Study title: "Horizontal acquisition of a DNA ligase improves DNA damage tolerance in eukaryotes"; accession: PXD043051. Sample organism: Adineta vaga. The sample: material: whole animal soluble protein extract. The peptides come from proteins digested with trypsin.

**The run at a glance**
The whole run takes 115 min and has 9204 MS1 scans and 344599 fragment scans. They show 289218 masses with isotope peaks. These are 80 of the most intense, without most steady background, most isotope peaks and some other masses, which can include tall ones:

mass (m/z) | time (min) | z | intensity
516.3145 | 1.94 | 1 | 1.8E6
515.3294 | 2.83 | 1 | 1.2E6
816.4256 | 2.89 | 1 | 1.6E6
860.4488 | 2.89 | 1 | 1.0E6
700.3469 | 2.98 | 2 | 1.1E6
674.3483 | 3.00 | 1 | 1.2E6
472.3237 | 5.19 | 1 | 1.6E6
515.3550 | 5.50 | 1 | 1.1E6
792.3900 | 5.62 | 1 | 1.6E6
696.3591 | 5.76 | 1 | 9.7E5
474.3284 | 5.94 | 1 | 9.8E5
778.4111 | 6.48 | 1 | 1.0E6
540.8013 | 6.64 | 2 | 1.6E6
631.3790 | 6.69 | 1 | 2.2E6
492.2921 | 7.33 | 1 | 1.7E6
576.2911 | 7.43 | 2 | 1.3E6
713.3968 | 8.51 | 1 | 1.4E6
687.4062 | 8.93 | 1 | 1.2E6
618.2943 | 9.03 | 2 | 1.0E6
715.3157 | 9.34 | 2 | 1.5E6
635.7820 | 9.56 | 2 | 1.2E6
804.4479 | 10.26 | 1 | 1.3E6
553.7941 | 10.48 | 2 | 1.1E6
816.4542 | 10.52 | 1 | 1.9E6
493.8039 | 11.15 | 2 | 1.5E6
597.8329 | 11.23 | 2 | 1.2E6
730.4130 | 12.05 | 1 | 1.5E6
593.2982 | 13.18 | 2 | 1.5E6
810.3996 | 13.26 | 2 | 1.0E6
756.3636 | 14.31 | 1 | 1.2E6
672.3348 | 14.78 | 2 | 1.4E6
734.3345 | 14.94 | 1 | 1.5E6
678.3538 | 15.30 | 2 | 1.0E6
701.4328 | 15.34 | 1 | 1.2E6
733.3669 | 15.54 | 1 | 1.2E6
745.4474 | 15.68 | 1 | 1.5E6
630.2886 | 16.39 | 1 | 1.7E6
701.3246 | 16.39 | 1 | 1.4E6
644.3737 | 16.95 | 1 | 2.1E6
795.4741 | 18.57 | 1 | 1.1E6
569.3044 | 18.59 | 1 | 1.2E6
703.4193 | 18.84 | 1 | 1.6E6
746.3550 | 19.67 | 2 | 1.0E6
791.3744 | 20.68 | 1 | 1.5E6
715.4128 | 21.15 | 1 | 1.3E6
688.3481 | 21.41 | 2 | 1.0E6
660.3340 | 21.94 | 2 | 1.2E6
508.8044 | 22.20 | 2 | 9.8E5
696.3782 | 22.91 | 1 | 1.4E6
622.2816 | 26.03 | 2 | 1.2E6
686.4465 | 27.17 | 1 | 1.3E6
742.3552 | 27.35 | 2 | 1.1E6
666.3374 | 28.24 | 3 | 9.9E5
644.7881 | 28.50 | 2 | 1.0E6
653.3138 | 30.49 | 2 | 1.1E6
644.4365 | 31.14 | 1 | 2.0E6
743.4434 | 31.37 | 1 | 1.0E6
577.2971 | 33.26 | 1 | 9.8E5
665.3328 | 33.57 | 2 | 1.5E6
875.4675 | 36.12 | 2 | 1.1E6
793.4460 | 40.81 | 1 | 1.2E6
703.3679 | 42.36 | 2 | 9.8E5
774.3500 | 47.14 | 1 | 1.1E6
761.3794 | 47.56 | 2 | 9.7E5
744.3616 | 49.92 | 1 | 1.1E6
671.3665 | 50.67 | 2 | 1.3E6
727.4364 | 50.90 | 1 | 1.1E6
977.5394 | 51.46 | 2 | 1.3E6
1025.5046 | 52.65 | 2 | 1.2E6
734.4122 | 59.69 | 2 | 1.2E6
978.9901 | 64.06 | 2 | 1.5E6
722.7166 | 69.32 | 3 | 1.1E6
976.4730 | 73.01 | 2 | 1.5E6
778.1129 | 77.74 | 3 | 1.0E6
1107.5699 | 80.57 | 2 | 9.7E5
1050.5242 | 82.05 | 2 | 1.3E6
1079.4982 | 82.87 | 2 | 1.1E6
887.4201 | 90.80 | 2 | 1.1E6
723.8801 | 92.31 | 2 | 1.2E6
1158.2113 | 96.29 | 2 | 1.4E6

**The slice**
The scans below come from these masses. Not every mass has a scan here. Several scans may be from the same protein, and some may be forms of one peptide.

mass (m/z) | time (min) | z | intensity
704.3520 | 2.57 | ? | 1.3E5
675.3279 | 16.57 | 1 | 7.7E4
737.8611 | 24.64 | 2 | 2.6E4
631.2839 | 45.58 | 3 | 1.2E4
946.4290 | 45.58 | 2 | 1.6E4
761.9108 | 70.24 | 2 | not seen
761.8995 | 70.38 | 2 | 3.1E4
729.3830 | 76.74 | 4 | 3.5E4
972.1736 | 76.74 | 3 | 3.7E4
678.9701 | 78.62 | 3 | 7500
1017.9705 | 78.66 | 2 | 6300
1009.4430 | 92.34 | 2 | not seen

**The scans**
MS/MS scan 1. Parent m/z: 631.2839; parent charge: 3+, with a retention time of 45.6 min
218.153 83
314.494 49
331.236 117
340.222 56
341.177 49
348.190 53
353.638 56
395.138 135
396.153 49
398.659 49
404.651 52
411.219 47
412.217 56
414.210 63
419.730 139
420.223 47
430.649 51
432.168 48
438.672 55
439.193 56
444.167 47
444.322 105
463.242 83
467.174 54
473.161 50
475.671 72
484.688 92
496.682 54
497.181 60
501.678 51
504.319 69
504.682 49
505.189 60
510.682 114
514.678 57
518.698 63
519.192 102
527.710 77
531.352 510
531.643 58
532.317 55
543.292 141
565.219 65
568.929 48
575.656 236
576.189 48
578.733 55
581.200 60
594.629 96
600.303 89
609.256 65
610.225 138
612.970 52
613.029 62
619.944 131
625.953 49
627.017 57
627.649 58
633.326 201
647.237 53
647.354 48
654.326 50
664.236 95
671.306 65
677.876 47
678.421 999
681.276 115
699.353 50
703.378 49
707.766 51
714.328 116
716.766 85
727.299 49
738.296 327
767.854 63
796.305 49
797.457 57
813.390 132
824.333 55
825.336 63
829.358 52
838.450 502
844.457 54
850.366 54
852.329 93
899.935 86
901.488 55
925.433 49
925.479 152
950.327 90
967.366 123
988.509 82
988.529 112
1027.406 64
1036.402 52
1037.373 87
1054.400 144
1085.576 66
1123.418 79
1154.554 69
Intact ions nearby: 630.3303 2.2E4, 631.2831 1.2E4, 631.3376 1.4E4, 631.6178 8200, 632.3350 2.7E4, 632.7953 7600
Proposed sequence: GNWHNENDSC(cam)FSLLAK
Estimated probability: 99%
Next best: n/a
Fragment ions:
678.421 y6+
531.352 y5+
838.450 y7+
738.296 b6+
925.479 y8+
1054.400 b9+
419.730 y7++
395.138 internal-SC(cam)F
967.366 b8+
331.236 y3+
444.322 y4+
519.192 b9-NH3++
852.329 b7+
950.327 b8-NH3+
1037.373 b9-NH3+
218.153 y2+
463.242 y8++
527.710 b9++
475.671 b8-NH3++
1154.554 y10+
609.256 b5+
518.698 b9-H2O++
767.854 y13++
348.190 internal-FSL
1036.402 b9-H2O+
473.161 internal-NEND
411.219 y7-NH3++

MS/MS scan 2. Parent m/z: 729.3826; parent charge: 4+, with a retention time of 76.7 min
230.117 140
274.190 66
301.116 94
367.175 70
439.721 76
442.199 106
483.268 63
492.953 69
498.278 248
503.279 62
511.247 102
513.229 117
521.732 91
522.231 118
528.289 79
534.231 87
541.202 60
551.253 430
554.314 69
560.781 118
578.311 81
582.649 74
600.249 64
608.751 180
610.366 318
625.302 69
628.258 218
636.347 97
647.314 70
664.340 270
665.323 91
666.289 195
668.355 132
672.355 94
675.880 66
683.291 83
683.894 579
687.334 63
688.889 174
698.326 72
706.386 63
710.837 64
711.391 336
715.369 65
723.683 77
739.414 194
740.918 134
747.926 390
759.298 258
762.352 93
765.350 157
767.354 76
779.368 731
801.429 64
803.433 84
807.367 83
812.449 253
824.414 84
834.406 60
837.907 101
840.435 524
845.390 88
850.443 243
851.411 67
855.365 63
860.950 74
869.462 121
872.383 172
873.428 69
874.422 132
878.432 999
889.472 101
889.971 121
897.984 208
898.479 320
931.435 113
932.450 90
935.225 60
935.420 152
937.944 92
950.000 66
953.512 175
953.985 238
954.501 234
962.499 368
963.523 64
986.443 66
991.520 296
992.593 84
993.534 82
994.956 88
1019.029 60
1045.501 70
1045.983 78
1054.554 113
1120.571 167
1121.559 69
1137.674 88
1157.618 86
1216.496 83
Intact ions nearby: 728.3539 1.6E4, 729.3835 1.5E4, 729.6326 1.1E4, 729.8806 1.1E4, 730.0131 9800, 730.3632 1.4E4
Proposed sequence: LAHVVQC(cam)SPQLRELYIEQNLQYGR
Estimated probability: 60%
Next best: n/a
Fragment ions:
878.432 y7+
898.479 b15++ isotope
954.501 b16++
897.984 b15++
953.512 y15-NH3++
1120.571 b10+
889.971 b15-NH3++ isotope
560.781 b10++
889.472 b15-NH3++
636.347 y5+
439.721 y7++
1019.029 b17++

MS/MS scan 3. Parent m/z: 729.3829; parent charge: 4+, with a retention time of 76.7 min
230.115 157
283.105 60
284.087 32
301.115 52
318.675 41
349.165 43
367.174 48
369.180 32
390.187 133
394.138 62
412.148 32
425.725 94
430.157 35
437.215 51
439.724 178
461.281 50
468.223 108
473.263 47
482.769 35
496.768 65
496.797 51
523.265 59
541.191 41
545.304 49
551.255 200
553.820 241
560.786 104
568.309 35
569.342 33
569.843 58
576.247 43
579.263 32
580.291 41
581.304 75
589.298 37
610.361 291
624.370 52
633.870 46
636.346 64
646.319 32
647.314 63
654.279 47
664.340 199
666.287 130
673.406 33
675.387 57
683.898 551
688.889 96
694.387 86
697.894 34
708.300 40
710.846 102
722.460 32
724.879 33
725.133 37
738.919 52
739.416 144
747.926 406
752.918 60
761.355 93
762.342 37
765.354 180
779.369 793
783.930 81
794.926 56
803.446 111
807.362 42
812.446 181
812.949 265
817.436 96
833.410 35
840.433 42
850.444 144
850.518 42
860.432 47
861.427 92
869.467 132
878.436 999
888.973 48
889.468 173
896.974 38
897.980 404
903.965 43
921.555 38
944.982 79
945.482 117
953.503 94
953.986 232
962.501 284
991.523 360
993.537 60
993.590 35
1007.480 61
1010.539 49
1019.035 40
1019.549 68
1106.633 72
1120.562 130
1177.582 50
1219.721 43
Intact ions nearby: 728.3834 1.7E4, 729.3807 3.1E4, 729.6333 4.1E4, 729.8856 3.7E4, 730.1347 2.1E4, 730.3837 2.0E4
Proposed sequence: LAHVVQC(cam)SPQLRELYIEQNLQYGR
Estimated probability: 90%
Next best: n/a
Fragment ions:
878.436 y7+
897.980 b15++
439.724 y7++
889.468 b15-NH3++
1120.562 b10+
560.786 b10++
953.503 y15-NH3++
861.427 y7-NH3+
636.346 y5+
1007.480 y8+
523.265 y4+
1010.539 y16++
888.973 b15-H2O++
318.675 y5++
1019.035 b17++
725.133 precursor-NH3++++
724.879 precursor-H2O++++

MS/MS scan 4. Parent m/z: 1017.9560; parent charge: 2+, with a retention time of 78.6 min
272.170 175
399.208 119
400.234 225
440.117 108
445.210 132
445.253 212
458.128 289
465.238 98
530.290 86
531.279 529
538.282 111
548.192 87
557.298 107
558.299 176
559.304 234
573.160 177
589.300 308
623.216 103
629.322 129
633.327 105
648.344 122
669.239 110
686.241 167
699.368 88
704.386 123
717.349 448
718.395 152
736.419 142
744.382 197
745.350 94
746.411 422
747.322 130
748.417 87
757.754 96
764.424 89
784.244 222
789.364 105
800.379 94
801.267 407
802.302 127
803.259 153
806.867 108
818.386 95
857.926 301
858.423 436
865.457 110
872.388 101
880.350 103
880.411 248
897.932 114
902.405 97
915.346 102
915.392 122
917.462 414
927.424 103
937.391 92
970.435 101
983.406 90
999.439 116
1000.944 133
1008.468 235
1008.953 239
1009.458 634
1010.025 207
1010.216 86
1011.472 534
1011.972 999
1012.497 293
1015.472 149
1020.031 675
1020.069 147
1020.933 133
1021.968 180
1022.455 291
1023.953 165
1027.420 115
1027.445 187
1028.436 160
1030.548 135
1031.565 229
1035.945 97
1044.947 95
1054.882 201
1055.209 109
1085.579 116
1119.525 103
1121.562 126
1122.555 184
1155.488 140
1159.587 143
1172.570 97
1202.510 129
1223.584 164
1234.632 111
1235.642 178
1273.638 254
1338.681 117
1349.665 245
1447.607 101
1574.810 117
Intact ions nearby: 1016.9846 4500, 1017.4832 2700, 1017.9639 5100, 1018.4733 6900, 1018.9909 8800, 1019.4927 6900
Proposed sequence: C(cam)C(cam)HDLDLIQYWMQPR
Estimated probability: 99%
Next best: n/a
Fragment ions:
1009.458 precursor-NH3++
531.279 y4+
717.349 y5+
858.423 y13++ isotope
801.267 b6+
857.926 y13++
458.128 b3+
880.411 y6+
1349.665 y10+
1008.953 precursor-H2O++
1008.468 y7+
400.234 y3+
1027.445 b8+
573.160 b4+
272.170 y2+
686.241 b5+
1155.488 b9+
1121.562 y8+
999.439 a8+
1234.632 y9+
440.117 b3-H2O+

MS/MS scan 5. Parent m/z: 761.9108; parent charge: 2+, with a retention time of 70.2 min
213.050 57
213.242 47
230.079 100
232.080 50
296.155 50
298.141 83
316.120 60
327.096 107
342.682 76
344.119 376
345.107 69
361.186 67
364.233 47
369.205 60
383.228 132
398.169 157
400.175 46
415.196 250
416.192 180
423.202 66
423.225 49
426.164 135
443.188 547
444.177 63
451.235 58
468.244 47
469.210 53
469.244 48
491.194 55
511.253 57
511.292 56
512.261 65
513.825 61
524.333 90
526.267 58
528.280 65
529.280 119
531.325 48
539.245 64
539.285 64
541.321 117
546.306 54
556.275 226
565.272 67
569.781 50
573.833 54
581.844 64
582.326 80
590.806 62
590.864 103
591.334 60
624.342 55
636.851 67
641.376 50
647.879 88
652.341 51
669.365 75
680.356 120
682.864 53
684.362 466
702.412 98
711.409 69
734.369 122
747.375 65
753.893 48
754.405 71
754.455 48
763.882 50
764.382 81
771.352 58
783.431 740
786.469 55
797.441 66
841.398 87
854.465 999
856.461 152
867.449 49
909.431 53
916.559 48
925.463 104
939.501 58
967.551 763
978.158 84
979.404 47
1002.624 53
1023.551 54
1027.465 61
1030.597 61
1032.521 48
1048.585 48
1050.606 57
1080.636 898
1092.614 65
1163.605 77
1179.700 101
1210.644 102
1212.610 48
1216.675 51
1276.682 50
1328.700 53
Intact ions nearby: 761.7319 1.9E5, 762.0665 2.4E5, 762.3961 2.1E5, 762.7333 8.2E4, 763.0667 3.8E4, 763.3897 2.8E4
Proposed sequence: DNNVLLGVC(pam)HVLR
Estimated probability: 75%
Next best: n/a
Fragment ions:
854.465 y7+
1080.636 y9+
967.551 y8+
443.188 b4+
344.119 b3+
415.196 a4+
556.275 b5+
426.164 b4-NH3+
327.096 b3-NH3+
1179.700 y10+
230.079 b2+
524.333 y4+
669.365 b6+
797.441 y6+
528.280 a5+
539.245 b5-NH3+
581.844 y10-NH3++
316.120 a3+
213.050 b2-NH3+
652.341 b6-NH3+

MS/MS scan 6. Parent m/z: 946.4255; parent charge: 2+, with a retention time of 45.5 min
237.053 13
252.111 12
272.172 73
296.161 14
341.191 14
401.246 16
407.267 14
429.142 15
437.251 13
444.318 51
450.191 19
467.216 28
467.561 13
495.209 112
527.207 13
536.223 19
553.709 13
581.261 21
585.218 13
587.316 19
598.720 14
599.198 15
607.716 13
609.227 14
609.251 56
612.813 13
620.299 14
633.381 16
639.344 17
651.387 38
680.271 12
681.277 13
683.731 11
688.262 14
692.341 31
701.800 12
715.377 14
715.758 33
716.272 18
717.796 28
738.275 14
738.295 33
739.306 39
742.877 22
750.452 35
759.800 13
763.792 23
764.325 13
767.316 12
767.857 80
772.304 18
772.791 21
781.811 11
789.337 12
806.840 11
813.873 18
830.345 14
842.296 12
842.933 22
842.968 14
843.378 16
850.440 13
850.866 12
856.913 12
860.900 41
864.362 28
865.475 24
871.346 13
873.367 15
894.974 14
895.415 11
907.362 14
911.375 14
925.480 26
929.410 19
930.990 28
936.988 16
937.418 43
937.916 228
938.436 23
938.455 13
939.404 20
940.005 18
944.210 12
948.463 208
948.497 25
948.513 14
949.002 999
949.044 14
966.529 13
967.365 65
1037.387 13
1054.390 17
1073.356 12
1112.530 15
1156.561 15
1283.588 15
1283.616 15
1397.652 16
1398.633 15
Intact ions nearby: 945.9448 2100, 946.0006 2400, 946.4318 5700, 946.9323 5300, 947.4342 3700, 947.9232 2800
The same neutral mass as scan 1, at another charge and at about the same time. The peaks in common include that scan's b5+, b6+, b8+, b9+, y4+, y8+ and y13++.
Proposed sequence: GNWHNENDSC(cam)FSLLAK
Estimated probability: 99%
Next best: n/a
Fragment ions:
937.916 precursor-NH3++
495.209 b4+
767.857 y13++
967.365 b8+
609.251 b5+
444.318 y4+
937.418 precursor-H2O++
715.758 b12-H2O++
738.295 b6+
864.362 b15-H2O++
467.216 a4+
925.480 y8+
581.261 a5+
772.791 b13-NH3++
772.304 b13-H2O++
1054.390 b9+
873.367 b15++
1283.588 y11+
599.198 b10-NH3++
607.716 b10++

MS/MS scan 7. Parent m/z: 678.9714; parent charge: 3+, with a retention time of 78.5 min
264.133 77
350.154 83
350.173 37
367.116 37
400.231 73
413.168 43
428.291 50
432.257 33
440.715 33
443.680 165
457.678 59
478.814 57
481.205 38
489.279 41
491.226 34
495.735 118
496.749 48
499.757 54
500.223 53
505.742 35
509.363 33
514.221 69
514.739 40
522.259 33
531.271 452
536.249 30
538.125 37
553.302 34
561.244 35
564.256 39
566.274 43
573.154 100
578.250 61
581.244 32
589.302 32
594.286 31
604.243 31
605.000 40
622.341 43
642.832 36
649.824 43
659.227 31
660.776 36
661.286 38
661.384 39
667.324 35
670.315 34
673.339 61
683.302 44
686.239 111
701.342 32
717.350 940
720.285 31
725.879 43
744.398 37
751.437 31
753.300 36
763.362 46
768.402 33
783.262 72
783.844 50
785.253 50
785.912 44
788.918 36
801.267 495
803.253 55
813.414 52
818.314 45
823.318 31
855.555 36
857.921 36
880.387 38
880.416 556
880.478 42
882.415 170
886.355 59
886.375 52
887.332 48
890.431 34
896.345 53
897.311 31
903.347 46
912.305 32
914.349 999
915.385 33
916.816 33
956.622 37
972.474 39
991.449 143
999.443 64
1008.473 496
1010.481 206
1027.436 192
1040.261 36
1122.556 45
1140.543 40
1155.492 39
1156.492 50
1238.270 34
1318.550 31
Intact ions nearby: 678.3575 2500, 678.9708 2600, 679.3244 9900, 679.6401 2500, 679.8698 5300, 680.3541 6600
Same neutral mass as scan 4, in a different charge state and at about the same time. Shared peaks include that scan's b8+, b9+, y3+, y4+, y5+, y6+, y7+ and y13++.
Proposed sequence: C(cam)C(cam)HDLDLIQYWMQPR
Estimated probability: 99%
Next best: n/a
Fragment ions:
914.349 b7+
717.350 y5+
880.416 y6+
1008.473 y7+
801.267 b6+
531.271 y4+
1027.436 b8+
991.449 y7-NH3+
686.239 b5+
573.154 b4+
400.231 y3+
783.262 b6-H2O+
514.221 b8++
999.443 a8+
578.250 b9++
886.355 a7+
457.678 b7++
896.345 b7-H2O+
1156.492 b9+ isotope
1155.492 b9+
481.205 internal-HDLD
857.921 y13++
440.715 y6++
1318.550 b10+

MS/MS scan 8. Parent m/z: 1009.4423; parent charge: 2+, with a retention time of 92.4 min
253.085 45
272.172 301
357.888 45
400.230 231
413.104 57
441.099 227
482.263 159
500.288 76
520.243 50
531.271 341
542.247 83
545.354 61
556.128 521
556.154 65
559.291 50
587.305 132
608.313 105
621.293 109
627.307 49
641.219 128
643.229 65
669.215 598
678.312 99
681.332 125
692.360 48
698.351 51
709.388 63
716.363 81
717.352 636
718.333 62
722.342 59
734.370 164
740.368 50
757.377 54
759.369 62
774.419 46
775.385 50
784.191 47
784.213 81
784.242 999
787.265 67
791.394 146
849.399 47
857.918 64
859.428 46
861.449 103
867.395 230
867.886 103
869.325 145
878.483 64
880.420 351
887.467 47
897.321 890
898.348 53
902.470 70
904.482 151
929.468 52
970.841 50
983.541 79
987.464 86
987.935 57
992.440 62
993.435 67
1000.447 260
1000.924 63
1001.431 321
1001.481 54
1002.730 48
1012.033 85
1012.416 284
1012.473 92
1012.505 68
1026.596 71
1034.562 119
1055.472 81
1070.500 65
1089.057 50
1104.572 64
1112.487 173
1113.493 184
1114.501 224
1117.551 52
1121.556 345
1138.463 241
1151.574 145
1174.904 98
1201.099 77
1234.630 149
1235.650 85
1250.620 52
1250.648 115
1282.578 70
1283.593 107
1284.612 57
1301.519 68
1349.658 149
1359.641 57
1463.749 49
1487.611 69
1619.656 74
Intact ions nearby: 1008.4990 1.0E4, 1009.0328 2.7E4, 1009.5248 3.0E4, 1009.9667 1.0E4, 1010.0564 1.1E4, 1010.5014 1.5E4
Relative to scan 7, this peptide measures about 17.02 Da lighter. Shared peaks include scan 7's y3+, y4+, y5+, y6+ and y13++. Moved by the same mass: scan 7's b4+ to 556.128, b5+ to 669.215, b6+ to 784.242, b7+ to 897.321, b9+ to 1138.463.
Proposed sequence: C(pyrocam)C(cam)HDLDLIQYWMQPR
Estimated probability: 90%
Next best: n/a
Fragment ions:
784.242 b6+
897.321 b7+
717.352 y5+
669.215 b5+
556.128 b4+
880.420 y6+
1121.556 y8+
531.271 y4+
272.172 y2+
1000.447 precursor-H2O++
1138.463 b9+
400.230 y3+
441.099 b3+
1234.630 y9+
1349.658 y10+
869.325 a7+
641.219 a5+
1487.611 b11+
1301.519 b10+
857.918 y13++
1000.924 precursor-NH3++
413.104 a3+
849.399 y13-NH3++

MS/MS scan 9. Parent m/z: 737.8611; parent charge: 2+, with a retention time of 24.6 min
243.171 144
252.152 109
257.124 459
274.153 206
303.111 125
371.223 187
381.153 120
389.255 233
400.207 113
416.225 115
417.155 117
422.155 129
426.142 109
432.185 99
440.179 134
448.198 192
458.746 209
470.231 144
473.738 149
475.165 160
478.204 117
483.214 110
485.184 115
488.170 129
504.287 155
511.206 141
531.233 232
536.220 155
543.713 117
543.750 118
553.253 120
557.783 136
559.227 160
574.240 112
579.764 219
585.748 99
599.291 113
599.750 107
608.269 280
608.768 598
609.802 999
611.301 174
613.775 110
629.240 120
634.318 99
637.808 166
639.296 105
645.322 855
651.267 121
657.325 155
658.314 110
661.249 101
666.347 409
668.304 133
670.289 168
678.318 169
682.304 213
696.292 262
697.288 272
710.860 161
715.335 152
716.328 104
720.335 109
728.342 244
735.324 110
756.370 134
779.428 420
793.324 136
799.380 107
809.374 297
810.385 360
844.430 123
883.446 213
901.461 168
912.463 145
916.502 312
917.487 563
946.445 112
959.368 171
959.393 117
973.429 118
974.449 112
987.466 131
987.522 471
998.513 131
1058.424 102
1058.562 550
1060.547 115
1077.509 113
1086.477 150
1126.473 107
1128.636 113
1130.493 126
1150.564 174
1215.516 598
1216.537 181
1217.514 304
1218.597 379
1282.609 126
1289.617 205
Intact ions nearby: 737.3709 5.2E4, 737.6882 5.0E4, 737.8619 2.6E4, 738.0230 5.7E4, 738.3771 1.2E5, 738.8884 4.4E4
Proposed sequence: GQAC(cam)AAHIYNEIK
Estimated probability: 99%
Next best: n/a
Fragment ions:
609.802 y10++
645.322 y11++
1215.516 b11+
1058.562 y9+
987.522 y8+
257.124 b3+
779.428 y6+
666.347 y5+
1218.597 y10+
916.502 y7+
809.374 b8+
608.269 b11++
696.292 b7+
531.233 a6+
458.746 y7++
1289.617 y11+
371.223 y3-H2O+
559.227 b6+
1086.477 b10+
243.171 y2-NH3+
303.111 internal-AC(cam)A
543.750 b10++
417.155 b4+
478.204 b9-NH3++
599.750 b11-NH3++

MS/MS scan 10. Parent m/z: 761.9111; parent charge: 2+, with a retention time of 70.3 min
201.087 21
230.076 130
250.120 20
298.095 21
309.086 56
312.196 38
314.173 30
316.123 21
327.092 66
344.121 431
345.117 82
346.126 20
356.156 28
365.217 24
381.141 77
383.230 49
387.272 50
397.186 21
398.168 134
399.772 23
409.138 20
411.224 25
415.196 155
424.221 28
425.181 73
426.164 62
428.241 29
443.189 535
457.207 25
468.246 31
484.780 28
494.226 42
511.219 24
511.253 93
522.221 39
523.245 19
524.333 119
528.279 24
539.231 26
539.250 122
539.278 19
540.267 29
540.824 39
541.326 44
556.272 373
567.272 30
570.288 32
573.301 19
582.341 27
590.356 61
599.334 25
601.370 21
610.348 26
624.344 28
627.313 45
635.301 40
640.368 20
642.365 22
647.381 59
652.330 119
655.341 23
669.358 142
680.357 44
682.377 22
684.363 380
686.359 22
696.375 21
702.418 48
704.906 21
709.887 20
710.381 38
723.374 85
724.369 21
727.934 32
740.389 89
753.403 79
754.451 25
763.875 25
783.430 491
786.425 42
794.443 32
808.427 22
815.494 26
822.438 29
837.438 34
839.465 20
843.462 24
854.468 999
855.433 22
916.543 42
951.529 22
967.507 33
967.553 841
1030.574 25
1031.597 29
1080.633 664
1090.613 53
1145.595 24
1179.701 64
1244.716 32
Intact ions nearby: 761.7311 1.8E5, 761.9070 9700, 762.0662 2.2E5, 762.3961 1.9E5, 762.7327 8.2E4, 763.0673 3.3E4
Proposed sequence: DNNVLLGVC(pam)HVLR
Estimated probability: 70%
Next best: n/a
Fragment ions:
854.468 y7+
967.553 y8+
1080.633 y9+
443.189 b4+
344.121 b3+
556.272 b5+
415.196 a4+
669.358 b6+
230.076 b2+
539.250 b5-NH3+
652.330 b6-NH3+
524.333 y4+
753.403 precursor-NH3++
425.181 b4-H2O+
327.092 b3-NH3+
1179.701 y10+
426.164 b4-NH3+
590.356 y10++
647.381 y11++
387.272 y3+
541.326 y9++ isotope
540.824 y9++
837.438 y7-NH3+
528.279 a5+
808.427 b8-NH3+
316.123 a3+

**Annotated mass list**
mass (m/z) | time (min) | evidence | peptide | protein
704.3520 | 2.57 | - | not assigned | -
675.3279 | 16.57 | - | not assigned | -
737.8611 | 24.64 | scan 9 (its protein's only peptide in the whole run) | GQAC(cam)AAHIYNEIK | S-adenosyl-L-homocysteine hydrolase NAD binding domain-containing protein (A0A813TLI8) (rests on one peptide)
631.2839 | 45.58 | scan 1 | GNWHNENDSC(cam)FSLLAK | a variant or close relative of Uncharacterized protein (A0A815VSB5)
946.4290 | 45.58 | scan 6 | GNWHNENDSC(cam)FSLLAK | a variant or close relative of Uncharacterized protein (A0A815VSB5)
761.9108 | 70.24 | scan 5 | DNNVLLGVC(pam)HVLR (uncertain) | Uncharacterized protein (A0A815VSB5), if the peptide is right
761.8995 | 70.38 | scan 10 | DNNVLLGVC(pam)HVLR (uncertain) | Uncharacterized protein (A0A815VSB5), if the peptide is right
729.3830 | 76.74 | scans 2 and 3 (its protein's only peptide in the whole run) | LAHVVQC(cam)SPQLRELYIEQNLQYGR | F-box domain-containing protein (A0A815XP22) (rests on one peptide)
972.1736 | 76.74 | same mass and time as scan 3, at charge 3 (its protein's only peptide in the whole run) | LAHVVQC(cam)SPQLRELYIEQNLQYGR | F-box domain-containing protein (A0A815XP22) (rests on one peptide)
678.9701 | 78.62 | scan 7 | C(cam)C(cam)HDLDLIQYWMQPR | Uncharacterized protein (A0A815VSB5)
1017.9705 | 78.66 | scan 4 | C(cam)C(cam)HDLDLIQYWMQPR | Uncharacterized protein (A0A815VSB5)
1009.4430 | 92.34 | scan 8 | C(pyrocam)C(cam)HDLDLIQYWMQPR | Uncharacterized protein (A0A815VSB5)

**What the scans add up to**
- Scans 1, 4, 6, 7 and 8: 2 peptides of Uncharacterized protein (EDS130_LOCUS5476, A0A815VSB5, Adineta ricciae) or of its close relatives. Scans 5 and 10 may belong here too.